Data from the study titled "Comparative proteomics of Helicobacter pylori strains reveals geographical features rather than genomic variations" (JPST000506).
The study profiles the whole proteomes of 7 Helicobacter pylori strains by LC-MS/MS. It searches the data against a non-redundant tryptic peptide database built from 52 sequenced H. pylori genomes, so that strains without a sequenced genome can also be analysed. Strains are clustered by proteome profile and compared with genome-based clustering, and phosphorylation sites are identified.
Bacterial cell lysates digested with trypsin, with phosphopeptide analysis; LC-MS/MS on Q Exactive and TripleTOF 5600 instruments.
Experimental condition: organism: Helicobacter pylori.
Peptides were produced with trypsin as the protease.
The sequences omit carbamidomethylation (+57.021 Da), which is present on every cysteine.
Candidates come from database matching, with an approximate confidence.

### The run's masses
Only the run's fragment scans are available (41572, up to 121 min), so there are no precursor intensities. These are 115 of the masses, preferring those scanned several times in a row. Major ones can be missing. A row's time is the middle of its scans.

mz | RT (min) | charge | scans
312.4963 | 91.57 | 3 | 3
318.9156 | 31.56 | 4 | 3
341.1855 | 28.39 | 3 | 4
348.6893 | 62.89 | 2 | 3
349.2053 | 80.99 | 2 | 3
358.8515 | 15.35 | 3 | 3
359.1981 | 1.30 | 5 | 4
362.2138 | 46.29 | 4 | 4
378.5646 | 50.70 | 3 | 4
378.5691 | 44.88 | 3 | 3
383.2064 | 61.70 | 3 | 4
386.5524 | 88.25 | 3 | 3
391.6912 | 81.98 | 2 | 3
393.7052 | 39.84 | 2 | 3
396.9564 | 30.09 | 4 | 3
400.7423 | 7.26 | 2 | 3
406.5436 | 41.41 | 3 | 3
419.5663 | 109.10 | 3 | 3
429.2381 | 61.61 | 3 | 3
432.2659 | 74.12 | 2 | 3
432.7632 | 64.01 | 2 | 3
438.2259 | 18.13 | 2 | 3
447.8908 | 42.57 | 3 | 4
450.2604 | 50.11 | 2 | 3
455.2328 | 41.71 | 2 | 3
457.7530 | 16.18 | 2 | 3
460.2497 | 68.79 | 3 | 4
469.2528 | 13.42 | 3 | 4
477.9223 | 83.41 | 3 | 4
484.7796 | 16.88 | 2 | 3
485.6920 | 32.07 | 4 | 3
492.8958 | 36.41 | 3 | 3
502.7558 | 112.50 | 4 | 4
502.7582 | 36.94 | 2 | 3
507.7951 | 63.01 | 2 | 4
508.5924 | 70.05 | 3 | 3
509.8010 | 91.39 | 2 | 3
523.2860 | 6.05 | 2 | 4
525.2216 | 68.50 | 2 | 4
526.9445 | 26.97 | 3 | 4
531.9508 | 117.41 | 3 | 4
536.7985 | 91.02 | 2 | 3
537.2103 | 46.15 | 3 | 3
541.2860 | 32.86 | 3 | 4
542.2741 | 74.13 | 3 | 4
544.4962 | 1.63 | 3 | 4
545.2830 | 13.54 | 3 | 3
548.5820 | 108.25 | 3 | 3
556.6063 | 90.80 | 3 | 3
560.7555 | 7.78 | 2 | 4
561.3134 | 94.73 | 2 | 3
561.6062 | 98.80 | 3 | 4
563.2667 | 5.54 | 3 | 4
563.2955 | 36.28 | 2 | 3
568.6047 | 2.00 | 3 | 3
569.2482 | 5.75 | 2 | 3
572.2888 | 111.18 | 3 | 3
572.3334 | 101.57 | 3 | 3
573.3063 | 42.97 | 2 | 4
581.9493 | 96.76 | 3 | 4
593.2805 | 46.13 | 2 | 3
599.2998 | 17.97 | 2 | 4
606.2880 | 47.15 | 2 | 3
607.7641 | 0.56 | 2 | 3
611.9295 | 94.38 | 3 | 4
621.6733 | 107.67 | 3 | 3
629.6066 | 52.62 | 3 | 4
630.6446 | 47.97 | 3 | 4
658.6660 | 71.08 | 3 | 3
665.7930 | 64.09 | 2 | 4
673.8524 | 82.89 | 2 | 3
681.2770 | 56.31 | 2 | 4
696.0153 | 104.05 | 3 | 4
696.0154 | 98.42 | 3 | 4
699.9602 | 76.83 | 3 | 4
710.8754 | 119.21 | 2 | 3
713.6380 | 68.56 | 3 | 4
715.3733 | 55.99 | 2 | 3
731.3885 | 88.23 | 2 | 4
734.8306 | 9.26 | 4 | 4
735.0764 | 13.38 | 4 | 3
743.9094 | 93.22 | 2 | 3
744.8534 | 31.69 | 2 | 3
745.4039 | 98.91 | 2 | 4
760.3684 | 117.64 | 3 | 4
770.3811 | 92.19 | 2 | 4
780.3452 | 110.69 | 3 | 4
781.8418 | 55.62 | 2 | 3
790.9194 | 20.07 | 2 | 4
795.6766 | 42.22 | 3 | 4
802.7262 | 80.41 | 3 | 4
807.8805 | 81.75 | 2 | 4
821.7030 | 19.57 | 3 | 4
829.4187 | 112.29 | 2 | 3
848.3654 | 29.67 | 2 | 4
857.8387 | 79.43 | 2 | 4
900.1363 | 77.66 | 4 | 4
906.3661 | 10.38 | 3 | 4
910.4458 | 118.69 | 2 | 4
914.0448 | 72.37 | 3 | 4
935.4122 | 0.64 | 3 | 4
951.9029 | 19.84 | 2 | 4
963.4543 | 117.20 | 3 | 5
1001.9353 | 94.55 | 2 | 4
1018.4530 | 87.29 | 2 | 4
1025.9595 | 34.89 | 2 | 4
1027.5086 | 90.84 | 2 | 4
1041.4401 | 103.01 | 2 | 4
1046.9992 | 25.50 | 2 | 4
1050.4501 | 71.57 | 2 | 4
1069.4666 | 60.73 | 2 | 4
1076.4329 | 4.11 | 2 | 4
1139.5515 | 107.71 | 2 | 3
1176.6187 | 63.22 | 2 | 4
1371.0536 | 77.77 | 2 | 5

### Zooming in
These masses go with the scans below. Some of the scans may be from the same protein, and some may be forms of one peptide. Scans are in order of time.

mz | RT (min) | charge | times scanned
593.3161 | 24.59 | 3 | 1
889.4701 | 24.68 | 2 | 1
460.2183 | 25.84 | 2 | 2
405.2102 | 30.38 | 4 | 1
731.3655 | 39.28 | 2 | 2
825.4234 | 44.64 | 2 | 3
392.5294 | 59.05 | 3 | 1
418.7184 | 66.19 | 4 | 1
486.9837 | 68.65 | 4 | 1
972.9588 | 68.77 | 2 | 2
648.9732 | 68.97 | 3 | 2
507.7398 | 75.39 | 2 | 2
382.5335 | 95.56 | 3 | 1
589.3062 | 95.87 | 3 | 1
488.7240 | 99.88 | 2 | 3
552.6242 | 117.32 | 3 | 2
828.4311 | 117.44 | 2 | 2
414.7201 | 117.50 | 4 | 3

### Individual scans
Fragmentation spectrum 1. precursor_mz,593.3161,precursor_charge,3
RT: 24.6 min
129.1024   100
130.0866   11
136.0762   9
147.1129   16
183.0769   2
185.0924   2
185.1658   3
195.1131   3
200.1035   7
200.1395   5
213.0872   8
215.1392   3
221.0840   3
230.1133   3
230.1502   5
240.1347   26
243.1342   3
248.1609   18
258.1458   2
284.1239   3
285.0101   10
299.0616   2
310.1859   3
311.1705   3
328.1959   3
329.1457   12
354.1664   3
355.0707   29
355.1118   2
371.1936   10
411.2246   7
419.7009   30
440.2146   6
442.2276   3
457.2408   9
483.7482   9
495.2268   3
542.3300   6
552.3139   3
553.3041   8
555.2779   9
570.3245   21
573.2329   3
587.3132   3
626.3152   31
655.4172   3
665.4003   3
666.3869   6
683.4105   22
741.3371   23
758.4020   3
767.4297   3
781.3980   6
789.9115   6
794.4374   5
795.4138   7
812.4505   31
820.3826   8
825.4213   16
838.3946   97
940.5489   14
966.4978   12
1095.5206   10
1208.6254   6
Suggested sequence: KAQEILEKPDAGSYTK (very high)
Ions assigned:
129.1024  y1-18
130.0866  y1-17
136.0762  imm(Y)
147.1129  y1
185.0924  int PD-28
200.1035  int AQ
200.1395  b2
213.0872  int PD
215.1392  int EI-28
230.1502  y2-18
240.1347  int EK-18
243.1342  int EI
248.1609  y2
258.1458  int EK
284.1239  int PDA
310.1859  b3-18
311.1705  b3-17
328.1959  b3
329.1457  int AQE
371.1936  int QEI
411.2246  y3
419.7009  y8^2
440.2146  b4-17
442.2276  int AQEI
457.2408  b4
483.7482  y9^2
542.3300  a5
552.3139  b5-18
553.3041  b5-17
555.2779  y5
570.3245  b5
587.3132  p-18^3
626.3152  y6
655.4172  a6
665.4003  b6-18
666.3869  b6-17
683.4105  b6
741.3371  y7
781.3980  y14-17^2
789.9115  y14^2
794.4374  b7-18
812.4505  b7
820.3826  y8-18
825.4213  y15^2
838.3946  y8
940.5489  b8
966.4978  y9
1208.6254  y11

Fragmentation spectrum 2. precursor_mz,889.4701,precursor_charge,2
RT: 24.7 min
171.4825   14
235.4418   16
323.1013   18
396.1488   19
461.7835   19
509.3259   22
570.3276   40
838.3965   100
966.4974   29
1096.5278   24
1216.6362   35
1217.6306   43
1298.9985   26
Same neutral mass as scan 1, in a different charge state and at about the same time. The peaks in common include scan 1's b5, y8 and y9.
Suggested sequence: KAQEILEKPDAGSYTK (low)
Ions assigned:
570.3276  b5
838.3965  y8
966.4974  y9

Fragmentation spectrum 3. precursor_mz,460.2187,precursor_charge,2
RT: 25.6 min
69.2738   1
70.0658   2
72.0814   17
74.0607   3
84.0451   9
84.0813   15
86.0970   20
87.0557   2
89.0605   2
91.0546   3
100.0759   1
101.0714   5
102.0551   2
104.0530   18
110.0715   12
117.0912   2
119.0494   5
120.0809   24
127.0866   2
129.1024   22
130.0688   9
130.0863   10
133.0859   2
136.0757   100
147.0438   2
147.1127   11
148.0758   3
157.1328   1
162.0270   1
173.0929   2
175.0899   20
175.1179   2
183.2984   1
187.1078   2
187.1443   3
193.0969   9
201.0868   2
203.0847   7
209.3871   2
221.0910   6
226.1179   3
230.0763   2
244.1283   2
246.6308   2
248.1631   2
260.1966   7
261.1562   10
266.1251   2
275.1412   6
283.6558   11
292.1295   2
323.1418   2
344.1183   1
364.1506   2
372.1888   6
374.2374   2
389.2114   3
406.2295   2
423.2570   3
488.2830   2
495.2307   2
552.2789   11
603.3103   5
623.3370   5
Suggested sequence: YGFYQNK (very high)
Ions assigned:
84.0451  imm(Q-17)
84.0813  imm(K-17)
87.0557  imm(N)
101.0714  imm(Q)
120.0809  imm(F)
129.1024  y1-18
130.0863  y1-17
136.0757  imm(Y)
147.1127  y1
193.0969  a2
203.0847  b2-18
221.0910  b2
244.1283  y2-17
261.1562  y2
292.1295  int YQ
372.1888  y3-17
389.2114  y3
552.2789  y4

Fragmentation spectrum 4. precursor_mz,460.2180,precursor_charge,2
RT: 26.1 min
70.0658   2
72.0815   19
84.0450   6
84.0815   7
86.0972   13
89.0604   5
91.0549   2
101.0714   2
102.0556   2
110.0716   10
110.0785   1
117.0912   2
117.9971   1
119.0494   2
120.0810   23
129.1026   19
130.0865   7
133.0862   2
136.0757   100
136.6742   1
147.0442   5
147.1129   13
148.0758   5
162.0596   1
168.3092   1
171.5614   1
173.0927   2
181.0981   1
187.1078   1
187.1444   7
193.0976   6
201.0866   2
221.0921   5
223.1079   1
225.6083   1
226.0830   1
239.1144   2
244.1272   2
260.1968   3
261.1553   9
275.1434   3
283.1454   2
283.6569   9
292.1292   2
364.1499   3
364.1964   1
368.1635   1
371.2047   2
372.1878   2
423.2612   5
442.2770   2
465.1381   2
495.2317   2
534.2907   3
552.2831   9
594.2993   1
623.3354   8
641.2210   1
The same precursor as scan 3. The peaks in common include that scan's b2, y1, y2 and y4.
Suggested sequence: YGFYQNK (high)
Ions assigned:
84.0450  imm(Q-17)
84.0815  imm(K-17)
101.0714  imm(Q)
120.0810  imm(F)
129.1026  y1-18
130.0865  y1-17
136.0757  imm(Y)
147.1129  y1
193.0976  a2
221.0921  b2
244.1272  y2-17
261.1553  y2
292.1292  int YQ
368.1635  b3
371.2047  y3-18
372.1878  y3-17
552.2831  y4

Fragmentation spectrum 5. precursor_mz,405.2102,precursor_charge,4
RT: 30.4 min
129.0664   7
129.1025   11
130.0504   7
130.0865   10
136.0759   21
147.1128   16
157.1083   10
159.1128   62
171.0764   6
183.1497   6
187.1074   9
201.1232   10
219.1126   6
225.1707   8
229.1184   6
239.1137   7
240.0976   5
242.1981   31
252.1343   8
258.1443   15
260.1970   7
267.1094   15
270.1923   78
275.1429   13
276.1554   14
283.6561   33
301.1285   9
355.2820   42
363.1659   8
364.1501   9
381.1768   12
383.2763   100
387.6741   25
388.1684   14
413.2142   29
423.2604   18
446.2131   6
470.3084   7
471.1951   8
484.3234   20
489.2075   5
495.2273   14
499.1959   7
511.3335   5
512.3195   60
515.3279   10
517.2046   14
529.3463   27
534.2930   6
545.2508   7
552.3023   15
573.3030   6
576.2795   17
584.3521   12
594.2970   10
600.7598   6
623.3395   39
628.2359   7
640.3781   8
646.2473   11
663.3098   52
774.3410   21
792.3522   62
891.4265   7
Suggested sequence: RLLEQSVESYHEK (very high)
Ions assigned:
129.1025  y1-18
130.0865  y1-17
136.0759  imm(Y)
147.1128  y1
159.1128  int SV-28
187.1074  int SV
201.1232  int VE-28
229.1184  int VE
239.1137  int HE-28
242.1981  a2
258.1443  y2-18
267.1094  int HE
270.1923  b2
276.1554  y2
301.1285  int YH
355.2820  a3
383.2763  b3
387.6741  y6-18^2
388.1684  y6-17^2
413.2142  y3
446.2131  y7^2
484.3234  a4
512.3195  b4
517.2046  int ESYH
545.2508  y9-17^2
576.2795  y4
640.3781  b5
663.3098  y5
774.3410  y6-18
792.3522  y6
891.4265  y7

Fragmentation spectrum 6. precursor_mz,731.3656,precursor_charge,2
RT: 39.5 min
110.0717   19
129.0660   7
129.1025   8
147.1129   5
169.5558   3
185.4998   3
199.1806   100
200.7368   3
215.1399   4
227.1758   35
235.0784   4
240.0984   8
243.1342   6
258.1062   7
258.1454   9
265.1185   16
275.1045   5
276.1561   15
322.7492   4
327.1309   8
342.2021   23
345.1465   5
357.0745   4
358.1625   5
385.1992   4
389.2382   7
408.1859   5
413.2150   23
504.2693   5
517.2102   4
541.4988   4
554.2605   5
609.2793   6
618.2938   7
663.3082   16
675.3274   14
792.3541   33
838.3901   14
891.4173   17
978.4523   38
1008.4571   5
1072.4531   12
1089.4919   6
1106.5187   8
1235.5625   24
Compared with scan 5, the neutral mass is about 156.10 Da lighter. Shared peaks include that scan's y1, y2, y3, y5, y6 and y7. Shifted by that mass: that scan's b3 to 227.1758 (b2 here).
Suggested sequence: LLEQSVESYHEK (very high)
Ions assigned:
110.0717  imm(H)
129.1025  y1-18
147.1129  y1
199.1806  a2
215.1399  int LE-28
227.1758  b2
243.1342  int LE
258.1454  y2-18
276.1561  y2
413.2150  y3
609.2793  y10-18^2
663.3082  y5
792.3541  y6
891.4173  y7
978.4523  y8
1089.4919  y9-17
1106.5187  y9
1235.5625  y10

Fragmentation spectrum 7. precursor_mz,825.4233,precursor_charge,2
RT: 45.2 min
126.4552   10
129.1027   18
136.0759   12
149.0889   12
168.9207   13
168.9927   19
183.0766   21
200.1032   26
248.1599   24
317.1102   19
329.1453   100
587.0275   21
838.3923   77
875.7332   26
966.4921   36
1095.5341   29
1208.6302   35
Compared with scan 1, the neutral mass is about 128.09 Da lighter. Recurring here: that scan's y2, y8, y9 and y11. Shifted by that mass: that scan's b3 to 200.1032 (b2 here), b4 to 329.1453 (b3 here).
Suggested sequence: AQEILEKPDAGSYTK (very high)
Ions assigned:
129.1027  y1-18
136.0759  imm(Y)
183.0766  b2-17
200.1032  b2
248.1599  y2
329.1453  b3
838.3923  y8
966.4921  y9
1095.5341  y10
1208.6302  y11

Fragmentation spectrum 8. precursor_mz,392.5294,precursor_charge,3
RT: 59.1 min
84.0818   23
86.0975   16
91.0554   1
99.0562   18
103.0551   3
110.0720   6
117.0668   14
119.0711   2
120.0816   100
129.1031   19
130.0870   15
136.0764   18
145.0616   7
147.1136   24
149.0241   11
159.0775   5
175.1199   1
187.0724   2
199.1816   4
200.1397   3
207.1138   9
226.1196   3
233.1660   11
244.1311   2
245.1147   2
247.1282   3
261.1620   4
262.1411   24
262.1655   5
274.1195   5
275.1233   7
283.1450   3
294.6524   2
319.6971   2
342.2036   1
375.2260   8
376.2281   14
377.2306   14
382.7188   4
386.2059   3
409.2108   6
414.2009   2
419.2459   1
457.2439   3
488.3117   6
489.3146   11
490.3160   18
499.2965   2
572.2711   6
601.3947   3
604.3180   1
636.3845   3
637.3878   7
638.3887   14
Suggested sequence: AKGEAFYFDK (very high)
Ions assigned:
84.0818  imm(K-17)
120.0816  imm(F)
129.1031  y1-18
130.0870  y1-17
136.0764  imm(Y)
147.1136  y1
159.0775  int GE-28
187.0724  int GE
200.1397  b2
244.1311  y2-18
245.1147  y2-17
262.1411  y2
386.2059  b4
409.2108  y3
457.2439  b5
572.2711  y4
604.3180  b6

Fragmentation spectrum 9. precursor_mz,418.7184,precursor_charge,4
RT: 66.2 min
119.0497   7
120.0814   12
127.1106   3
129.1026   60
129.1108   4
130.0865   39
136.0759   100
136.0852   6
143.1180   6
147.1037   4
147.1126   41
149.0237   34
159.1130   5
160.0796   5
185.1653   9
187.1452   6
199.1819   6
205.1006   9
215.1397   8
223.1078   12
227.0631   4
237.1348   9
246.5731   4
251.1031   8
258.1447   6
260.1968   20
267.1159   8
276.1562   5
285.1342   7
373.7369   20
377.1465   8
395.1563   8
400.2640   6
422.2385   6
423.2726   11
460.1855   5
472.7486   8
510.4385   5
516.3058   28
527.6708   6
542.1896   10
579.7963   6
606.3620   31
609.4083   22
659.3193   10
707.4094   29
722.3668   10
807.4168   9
Suggested sequence: YSGSM(+15.99)VADVHHVLIK (very high)
Ions assigned:
129.1026  y1-18
130.0865  y1-17
136.0759  imm(Y)
147.1126  y1
187.1452  y3^2
223.1078  a2
237.1348  int VH
251.1031  b2
260.1968  y2
373.7369  y6^2
377.1465  b4-18
395.1563  b4
423.2726  y7^2
516.3058  y9^2
542.1896  b5
609.4083  y5

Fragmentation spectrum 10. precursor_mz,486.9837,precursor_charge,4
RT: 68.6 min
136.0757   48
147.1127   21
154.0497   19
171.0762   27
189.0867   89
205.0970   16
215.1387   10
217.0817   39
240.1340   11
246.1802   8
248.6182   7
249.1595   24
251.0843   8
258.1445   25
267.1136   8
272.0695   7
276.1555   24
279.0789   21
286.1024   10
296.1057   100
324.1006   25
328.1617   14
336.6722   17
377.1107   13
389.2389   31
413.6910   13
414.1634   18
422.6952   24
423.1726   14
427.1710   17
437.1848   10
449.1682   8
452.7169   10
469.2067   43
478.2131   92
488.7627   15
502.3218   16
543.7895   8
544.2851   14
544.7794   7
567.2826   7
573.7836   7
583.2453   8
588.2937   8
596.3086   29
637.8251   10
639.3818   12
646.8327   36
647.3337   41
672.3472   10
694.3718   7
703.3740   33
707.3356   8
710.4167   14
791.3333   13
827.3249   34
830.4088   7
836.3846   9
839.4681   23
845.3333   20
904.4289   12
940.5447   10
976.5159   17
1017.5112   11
Suggested sequence: SECYLTSQHEAHILEK (very high)
Ions assigned:
136.0757  imm(Y)
147.1127  y1
189.0867  a2
217.0817  b2
258.1445  y2-18
276.1555  y2
377.1107  b3
389.2389  y3
437.1848  int CYL
488.7627  y8^2
502.3218  y4
543.7895  y9-18^2
544.2851  y9-17^2
596.3086  y10^2
637.8251  y11-18^2
639.3818  y5
646.8327  y11^2
647.3337  y11^2 iso1
694.3718  y12-18^2
703.3740  y12^2
710.4167  y6
839.4681  y7
976.5159  y8

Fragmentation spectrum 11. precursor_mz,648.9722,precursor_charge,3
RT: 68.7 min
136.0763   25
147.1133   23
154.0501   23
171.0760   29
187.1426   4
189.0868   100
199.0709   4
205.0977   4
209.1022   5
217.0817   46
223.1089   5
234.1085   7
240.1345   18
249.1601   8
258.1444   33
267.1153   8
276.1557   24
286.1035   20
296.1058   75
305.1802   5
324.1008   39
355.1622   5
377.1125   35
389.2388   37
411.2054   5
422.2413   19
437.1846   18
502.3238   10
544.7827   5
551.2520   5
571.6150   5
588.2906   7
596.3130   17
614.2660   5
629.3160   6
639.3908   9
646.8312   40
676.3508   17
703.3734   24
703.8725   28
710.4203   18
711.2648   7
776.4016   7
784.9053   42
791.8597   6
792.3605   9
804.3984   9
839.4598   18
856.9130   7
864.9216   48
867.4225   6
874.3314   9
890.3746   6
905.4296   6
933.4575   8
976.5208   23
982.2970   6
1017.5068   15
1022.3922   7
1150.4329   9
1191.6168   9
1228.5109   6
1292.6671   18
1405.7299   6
Same neutral mass as scan 10, at another charge and at about the same time. Recurring here: that scan's y4, y5, y6, y7, y8, y10^2, y11^2 and y12^2.
Suggested sequence: SECYLTSQHEAHILEK (high)
Ions assigned:
136.0763  imm(Y)
147.1133  y1
189.0868  a2
199.0709  b2-18
209.1022  int AH
217.0817  b2
258.1444  y2-18
276.1557  y2
296.1058  int CY-28
324.1008  int CY
377.1125  b3
389.2388  y3
437.1846  int CYL
502.3238  y4
596.3130  y10^2
639.3908  y5
646.8312  y11^2
703.3734  y12^2
703.8725  y12^2 iso1
710.4203  y6
776.4016  y13-17^2
784.9053  y13^2
839.4598  y7
864.9216  y14^2
976.5208  y8
1191.6168  y10
1292.6671  y11
1405.7299  y12

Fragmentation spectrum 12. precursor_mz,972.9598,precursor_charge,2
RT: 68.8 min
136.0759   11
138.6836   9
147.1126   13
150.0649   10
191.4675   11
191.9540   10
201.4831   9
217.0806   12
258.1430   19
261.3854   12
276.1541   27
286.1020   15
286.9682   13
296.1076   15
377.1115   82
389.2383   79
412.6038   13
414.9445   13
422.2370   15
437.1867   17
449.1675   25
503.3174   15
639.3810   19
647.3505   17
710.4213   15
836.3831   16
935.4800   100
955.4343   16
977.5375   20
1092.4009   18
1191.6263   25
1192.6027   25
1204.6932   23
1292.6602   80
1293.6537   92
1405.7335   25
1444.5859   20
The same neutral mass as scan 10, in a different charge state and at about the same time. The peaks in common include that scan's b2, b3, y1, y2, y3, y5 and y6.
Suggested sequence: SECYLTSQHEAHILEK (very high)
Ions assigned:
136.0759  imm(Y)
147.1126  y1
217.0806  b2
258.1430  y2-18
276.1541  y2
377.1115  b3
389.2383  y3
437.1867  int CYL
639.3810  y5
710.4213  y6
1191.6263  y10
1292.6602  y11
1293.6537  y11 iso1
1405.7335  y12

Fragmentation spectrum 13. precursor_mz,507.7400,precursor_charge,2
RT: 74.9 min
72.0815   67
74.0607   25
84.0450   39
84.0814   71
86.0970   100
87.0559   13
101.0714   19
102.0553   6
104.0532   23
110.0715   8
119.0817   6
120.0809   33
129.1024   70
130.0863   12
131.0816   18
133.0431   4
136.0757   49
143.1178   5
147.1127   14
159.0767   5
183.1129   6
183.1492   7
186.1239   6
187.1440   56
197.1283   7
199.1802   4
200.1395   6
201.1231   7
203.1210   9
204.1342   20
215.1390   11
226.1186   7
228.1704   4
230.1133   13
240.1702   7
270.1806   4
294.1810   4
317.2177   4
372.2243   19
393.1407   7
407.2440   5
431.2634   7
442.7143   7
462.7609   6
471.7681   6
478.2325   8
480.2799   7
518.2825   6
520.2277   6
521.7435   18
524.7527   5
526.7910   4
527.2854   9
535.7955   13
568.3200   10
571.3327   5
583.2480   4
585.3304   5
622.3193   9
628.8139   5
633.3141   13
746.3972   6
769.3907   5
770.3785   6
Suggested sequence: GGMFSYPQK (very high)
Ions assigned:
84.0450  imm(Q-17)
84.0814  imm(K-17)
87.0559  a2
101.0714  imm(Q)
104.0532  imm(M)
120.0809  imm(F)
129.1024  y1-18
130.0863  y1-17
136.0757  imm(Y)
147.1127  y1
372.2243  y3
622.3193  y5
769.3907  y6
Apparently also in the isolation window: GVILINCAR/2 at m/z 508.29, with b3 270.1806, y4 520.2277, y5 633.3141, y6 746.3972

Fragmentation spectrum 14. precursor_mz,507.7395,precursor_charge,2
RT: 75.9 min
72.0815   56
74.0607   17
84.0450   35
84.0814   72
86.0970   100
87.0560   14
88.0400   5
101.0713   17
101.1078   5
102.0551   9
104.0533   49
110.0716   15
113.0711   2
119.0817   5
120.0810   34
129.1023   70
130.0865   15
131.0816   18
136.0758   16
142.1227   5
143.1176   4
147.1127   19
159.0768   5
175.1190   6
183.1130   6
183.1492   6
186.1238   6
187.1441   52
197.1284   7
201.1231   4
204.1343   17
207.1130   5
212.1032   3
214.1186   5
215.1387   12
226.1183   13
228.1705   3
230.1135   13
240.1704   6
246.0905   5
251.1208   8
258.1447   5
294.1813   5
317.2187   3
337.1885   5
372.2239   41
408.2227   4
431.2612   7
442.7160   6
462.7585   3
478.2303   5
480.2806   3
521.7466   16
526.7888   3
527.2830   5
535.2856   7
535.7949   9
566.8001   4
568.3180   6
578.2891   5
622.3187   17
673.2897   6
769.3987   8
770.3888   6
The same precursor as scan 13. Shared peaks include that scan's y1, y3 and y5.
Suggested sequence: GGMFSYPQK (very high)
Ions assigned:
84.0450  imm(Q-17)
84.0814  imm(K-17)
87.0560  a2
101.0713  imm(Q)
101.1078  imm(K)
104.0533  imm(M)
120.0810  imm(F)
129.1023  y1-18
130.0865  y1-17
136.0758  imm(Y)
147.1127  y1
246.0905  b3
258.1447  y2-17
372.2239  y3
535.2856  y4
622.3187  y5

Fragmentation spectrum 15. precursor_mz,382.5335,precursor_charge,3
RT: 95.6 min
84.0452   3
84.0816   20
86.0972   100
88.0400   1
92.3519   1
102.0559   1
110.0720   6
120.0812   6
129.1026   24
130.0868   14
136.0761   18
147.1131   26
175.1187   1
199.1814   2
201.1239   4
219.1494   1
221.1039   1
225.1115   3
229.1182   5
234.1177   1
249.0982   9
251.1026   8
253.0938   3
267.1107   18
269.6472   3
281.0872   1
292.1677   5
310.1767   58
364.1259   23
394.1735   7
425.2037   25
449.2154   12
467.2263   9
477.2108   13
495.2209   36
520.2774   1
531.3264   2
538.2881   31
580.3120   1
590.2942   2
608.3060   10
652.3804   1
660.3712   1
Suggested sequence: EHDILLDYK (very high)
Ions assigned:
84.0452  imm(E-18)
84.0816  imm(K-17)
86.0972  imm(L/I)
88.0400  imm(D)
102.0559  a1
110.0720  imm(H)
129.1026  y1-18
130.0868  y1-17
136.0761  imm(Y)
147.1131  y1
201.1239  int DI-28
229.1182  int DI
249.0982  b2-18
253.0938  int HD
267.1107  b2
269.6472  y4^2
292.1677  y2-18
310.1767  y2
364.1259  b3-18
425.2037  y3
467.2263  a4
477.2108  b4-18
495.2209  b4
520.2774  y4-18
538.2881  y4
580.3120  a5
590.2942  b5-18
608.3060  b5

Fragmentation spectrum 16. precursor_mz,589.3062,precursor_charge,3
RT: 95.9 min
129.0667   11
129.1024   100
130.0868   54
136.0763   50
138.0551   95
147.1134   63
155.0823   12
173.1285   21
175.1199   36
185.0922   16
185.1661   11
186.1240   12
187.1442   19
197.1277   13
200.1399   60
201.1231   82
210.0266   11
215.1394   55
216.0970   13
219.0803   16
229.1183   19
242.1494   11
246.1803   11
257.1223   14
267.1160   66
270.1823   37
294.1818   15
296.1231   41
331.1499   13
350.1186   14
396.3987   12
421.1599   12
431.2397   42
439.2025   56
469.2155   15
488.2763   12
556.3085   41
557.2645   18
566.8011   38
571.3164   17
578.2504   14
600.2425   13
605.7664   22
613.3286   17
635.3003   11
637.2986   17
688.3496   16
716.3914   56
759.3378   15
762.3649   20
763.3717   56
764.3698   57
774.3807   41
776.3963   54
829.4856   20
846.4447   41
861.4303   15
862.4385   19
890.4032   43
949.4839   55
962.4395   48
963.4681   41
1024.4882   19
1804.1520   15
Suggested sequence: none found

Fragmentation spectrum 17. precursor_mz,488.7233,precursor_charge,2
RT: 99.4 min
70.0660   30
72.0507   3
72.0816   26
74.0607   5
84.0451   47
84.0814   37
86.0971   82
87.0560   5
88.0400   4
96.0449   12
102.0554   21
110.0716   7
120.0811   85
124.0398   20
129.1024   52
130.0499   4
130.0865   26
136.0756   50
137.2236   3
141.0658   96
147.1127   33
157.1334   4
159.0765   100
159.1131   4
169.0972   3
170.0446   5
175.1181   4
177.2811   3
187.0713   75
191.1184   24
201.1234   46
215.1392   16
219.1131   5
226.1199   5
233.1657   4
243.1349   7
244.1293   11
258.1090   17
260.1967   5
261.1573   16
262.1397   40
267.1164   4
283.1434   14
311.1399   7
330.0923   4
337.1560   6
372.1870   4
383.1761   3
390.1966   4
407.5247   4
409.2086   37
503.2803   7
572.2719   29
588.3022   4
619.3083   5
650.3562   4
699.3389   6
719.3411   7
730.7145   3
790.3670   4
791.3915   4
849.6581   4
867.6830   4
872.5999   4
Against scan 8, this peptide measures about 199.13 Da lighter. Recurring here: scan 8's y1, y2, y3 and y4. Shifted by that mass: that scan's b4 to 187.0713 (b2 here), b5 to 258.1090 (b3 here).
Suggested sequence: GEAFYFDK (very high)
Ions assigned:
84.0451  imm(E-18)
84.0814  imm(K-17)
88.0400  imm(D)
102.0554  imm(E)
120.0811  imm(F)
129.1024  y1-18
130.0865  y1-17
136.0756  imm(Y)
147.1127  y1
159.0765  a2
187.0713  b2
191.1184  int AF-28
219.1131  int AF
244.1293  y2-18
258.1090  b3
262.1397  y2
283.1434  int FY-28
311.1399  int FY
409.2086  y3
572.2719  y4
719.3411  y5

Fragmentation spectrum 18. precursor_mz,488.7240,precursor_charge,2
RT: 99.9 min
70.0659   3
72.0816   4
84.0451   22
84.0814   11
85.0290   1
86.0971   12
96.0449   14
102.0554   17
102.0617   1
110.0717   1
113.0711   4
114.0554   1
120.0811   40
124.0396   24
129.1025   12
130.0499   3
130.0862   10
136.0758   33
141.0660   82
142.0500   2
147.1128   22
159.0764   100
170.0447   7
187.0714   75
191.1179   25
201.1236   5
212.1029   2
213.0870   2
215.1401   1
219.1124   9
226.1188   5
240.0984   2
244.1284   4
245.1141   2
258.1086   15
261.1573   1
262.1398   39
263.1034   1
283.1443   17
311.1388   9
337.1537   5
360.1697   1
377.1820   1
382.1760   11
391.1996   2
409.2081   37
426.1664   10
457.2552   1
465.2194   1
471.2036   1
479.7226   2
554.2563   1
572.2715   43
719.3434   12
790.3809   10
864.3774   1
The same precursor as scan 17. Shared peaks include scan 17's b2, b3, y1, y2, y3, y4 and y5.
Suggested sequence: GEAFYFDK (very high)
Ions assigned:
84.0451  imm(E-18)
84.0814  imm(K-17)
102.0554  imm(E)
120.0811  imm(F)
129.1025  y1-18
130.0862  y1-17
136.0758  imm(Y)
147.1128  y1
159.0764  a2
187.0714  b2
191.1179  int AF-28
219.1124  int AF
240.0984  b3-18
244.1284  y2-18
245.1141  y2-17
258.1086  b3
262.1398  y2
263.1034  int FD
283.1443  int FY-28
311.1388  int FY
360.1697  y5^2
382.1760  int AFY
391.1996  y3-18
409.2081  y3
426.1664  int YFD
479.7226  p-18^2
554.2563  y4-18
572.2715  y4
719.3434  y5
790.3809  y6

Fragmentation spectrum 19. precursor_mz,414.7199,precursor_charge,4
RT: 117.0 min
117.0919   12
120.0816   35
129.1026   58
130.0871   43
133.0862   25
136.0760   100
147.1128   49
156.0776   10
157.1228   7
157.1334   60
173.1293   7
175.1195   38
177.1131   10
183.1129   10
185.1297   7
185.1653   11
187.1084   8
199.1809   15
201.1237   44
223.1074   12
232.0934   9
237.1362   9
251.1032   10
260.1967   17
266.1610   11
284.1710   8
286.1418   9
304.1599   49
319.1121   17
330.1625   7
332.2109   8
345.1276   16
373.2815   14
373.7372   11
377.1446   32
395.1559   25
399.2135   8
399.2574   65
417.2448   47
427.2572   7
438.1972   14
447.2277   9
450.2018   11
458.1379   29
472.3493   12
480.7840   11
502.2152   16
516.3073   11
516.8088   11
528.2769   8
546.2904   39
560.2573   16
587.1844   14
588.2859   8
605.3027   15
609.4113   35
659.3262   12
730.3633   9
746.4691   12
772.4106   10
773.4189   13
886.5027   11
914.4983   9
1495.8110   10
Against scan 9, this peptide measures about 15.99 Da lighter. Recurring here: that scan's b2, b4, y1, y2, y5, y6^2 and y9^2.
Suggested sequence: YSGSMVADVHHVLIK (very high)
Ions assigned:
129.1026  y1-18
130.0871  y1-17
136.0760  imm(Y)
147.1128  y1
223.1074  a2
232.0934  int SGS
251.1032  b2
260.1967  y2
286.1418  int VAD
373.2815  y3
373.7372  y6^2
377.1446  b4-18
395.1559  b4
472.3493  y4
480.7840  y8^2
516.3073  y9^2
516.8088  y9^2 iso1
609.4113  y5
746.4691  y6

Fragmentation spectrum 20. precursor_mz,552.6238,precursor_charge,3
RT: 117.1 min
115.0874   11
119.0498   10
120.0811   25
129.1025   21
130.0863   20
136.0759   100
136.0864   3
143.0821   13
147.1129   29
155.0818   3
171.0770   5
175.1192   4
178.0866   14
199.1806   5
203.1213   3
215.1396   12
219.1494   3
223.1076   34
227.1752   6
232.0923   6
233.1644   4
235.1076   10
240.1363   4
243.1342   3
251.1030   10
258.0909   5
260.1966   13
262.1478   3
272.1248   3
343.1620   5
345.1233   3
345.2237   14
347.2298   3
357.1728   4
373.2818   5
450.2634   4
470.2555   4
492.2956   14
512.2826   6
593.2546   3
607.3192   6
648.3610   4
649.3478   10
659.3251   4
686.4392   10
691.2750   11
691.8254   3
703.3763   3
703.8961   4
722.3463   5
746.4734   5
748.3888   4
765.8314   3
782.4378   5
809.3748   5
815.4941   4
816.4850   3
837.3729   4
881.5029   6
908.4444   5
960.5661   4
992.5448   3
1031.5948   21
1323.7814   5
The same neutral mass as scan 19, at another charge and at about the same time. The peaks in common include scan 19's b2, y1, y2, y3 and y6.
Suggested sequence: YSGSMVADVHHVLIK (very high)
Ions assigned:
129.1025  y1-18
130.0863  y1-17
136.0759  imm(Y)
147.1129  y1
199.1806  int LI-28
223.1076  a2
227.1752  int LI
232.0923  int SGS
251.1030  b2
260.1966  y2
373.2818  y3
703.3763  y13^2
746.4734  y6
960.5661  y8
1031.5948  y9

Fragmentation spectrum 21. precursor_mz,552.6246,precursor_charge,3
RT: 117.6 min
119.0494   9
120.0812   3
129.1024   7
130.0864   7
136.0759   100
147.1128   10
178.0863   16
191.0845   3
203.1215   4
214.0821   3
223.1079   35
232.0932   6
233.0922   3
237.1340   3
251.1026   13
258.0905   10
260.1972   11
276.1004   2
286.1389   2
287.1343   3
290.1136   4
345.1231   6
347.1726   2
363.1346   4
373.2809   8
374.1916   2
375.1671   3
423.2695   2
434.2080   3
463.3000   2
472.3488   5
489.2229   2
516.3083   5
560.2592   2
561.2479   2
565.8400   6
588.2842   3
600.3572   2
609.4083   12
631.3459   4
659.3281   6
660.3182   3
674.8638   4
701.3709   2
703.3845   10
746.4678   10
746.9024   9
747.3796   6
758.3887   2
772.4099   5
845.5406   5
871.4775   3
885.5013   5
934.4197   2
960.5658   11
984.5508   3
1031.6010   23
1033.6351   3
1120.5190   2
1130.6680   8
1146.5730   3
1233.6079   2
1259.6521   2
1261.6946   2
The same neutral mass as scan 19, at another charge. Recurring here: that scan's b2, y1, y2, y3, y4, y5, y6 and y9^2.
Suggested sequence: YSGSMVADVHHVLIK (very high)
Ions assigned:
129.1024  y1-18
130.0864  y1-17
136.0759  imm(Y)
147.1128  y1
214.0821  int SGS-18
223.1079  a2
232.0932  int SGS
233.0922  b2-18
237.1340  int VH
251.1026  b2
258.0905  int GSM-18
260.1972  y2
276.1004  int GSM
286.1389  int VAD
290.1136  b3-18
363.1346  int SGSM
373.2809  y3
374.1916  int VHH
375.1671  int GSMV
423.2695  y7^2
463.3000  int HVLI
472.3488  y4
489.2229  int DVHH
516.3083  y9^2
565.8400  y10^2
609.4083  y5
703.3845  y13^2
746.4678  y6
746.9024  y14^2
845.5406  y7
960.5658  y8
1031.6010  y9
1130.6680  y10

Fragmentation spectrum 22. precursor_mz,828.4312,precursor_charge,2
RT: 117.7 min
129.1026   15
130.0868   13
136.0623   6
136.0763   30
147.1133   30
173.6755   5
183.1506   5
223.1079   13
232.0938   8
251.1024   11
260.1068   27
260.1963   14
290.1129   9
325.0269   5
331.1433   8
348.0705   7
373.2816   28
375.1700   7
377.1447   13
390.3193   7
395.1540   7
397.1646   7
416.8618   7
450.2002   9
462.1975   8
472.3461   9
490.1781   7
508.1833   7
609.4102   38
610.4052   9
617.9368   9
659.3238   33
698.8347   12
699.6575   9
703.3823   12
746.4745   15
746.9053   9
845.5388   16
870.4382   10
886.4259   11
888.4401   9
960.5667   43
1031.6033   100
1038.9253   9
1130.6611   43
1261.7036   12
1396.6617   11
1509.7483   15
The same neutral mass as scan 20, at another charge. The peaks in common include scan 20's b2, y1, y2, y3, y6, y8, y9 and y13^2.
Suggested sequence: YSGSMVADVHHVLIK (very high)
Ions assigned:
129.1026  y1-18
130.0868  y1-17
136.0763  imm(Y)
147.1133  y1
223.1079  a2
232.0938  int SGS
251.1024  b2
260.1963  y2
290.1129  b3-18
373.2816  y3
375.1700  int GSMV
377.1447  b4-18
395.1540  b4
472.3461  y4
508.1833  b5-18
609.4102  y5
698.8347  b13^2
703.3823  y13^2
746.4745  y6
746.9053  y14^2
845.5388  y7
960.5667  y8
1031.6033  y9
1130.6611  y10
1261.7036  y11
1396.6617  b13
1509.7483  b14

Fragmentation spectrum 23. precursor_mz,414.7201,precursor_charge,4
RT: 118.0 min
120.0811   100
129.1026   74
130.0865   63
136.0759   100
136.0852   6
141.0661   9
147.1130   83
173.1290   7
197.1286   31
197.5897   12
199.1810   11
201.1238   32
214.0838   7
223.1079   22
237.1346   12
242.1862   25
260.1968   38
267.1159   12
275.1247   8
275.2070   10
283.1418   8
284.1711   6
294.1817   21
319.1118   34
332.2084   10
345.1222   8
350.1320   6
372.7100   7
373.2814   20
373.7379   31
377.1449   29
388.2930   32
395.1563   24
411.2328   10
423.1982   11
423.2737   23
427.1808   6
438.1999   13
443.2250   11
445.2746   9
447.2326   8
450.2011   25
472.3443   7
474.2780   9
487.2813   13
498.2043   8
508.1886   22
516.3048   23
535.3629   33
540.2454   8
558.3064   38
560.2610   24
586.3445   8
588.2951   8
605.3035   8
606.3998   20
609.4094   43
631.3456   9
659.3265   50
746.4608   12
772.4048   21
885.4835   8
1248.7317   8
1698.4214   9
Same neutral mass as scan 21, in a different charge state and at about the same time. The peaks in common include scan 21's y1, y2, y3, y5, y6, y7^2 and y9^2.
Suggested sequence: YSGSMVADVHHVLIK (very high)
Ions assigned:
129.1026  y1-18
130.0865  y1-17
136.0759  imm(Y)
147.1130  y1
223.1079  a2
242.1862  y2-18
260.1968  y2
373.2814  y3
373.7379  y6^2
377.1449  b4-18
395.1563  b4
423.1982  int ADVH
423.2737  y7^2
487.2813  int HHVL
508.1886  b5-18
516.3048  y9^2
609.4094  y5
746.4608  y6

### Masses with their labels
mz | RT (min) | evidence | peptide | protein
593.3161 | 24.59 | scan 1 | KAQEILEKPDAGSYTK | fbp
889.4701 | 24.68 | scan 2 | KAQEILEKPDAGSYTK (uncertain) | fbp, if the peptide is right
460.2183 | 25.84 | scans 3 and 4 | YGFYQNK | fbp
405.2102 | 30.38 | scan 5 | RLLEQSVESYHEK | fbp
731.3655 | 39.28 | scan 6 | LLEQSVESYHEK | fbp
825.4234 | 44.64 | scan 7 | AQEILEKPDAGSYTK | fbp
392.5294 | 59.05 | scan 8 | AKGEAFYFDK | fbp
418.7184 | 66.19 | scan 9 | YSGSM(+15.99)VADVHHVLIK | fbp
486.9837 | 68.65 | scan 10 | SECYLTSQHEAHILEK | fbp
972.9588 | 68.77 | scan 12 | SECYLTSQHEAHILEK | fbp
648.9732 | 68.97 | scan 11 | SECYLTSQHEAHILEK | fbp
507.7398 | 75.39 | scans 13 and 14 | GGMFSYPQK | fbp
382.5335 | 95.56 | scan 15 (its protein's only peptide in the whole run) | EHDILLDYK | DNA replication regulator family protein (A0AAE4W849) (rests on one peptide)
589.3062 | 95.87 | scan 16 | unlabelled | -
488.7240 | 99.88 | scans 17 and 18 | GEAFYFDK | fbp
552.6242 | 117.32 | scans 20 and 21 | YSGSMVADVHHVLIK | fbp
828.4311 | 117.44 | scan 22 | YSGSMVADVHHVLIK | fbp
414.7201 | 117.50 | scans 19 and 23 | YSGSMVADVHHVLIK | fbp

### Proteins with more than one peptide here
- Scans 1, 3, 4, 5, 6, 7, 8, 9, 10, 11, 12, 13, 14, 17, 18, 19, 20, 21, 22 and 23: 10 peptides of Fructose-1,6-bisphosphatase class 1 (fbp, A0A0L0Q431). These scans cover residues 27-42, 150-156, 201-215, 217-225, 243-252 and 257-285 of its 290 residues. Scan 2 may belong here too.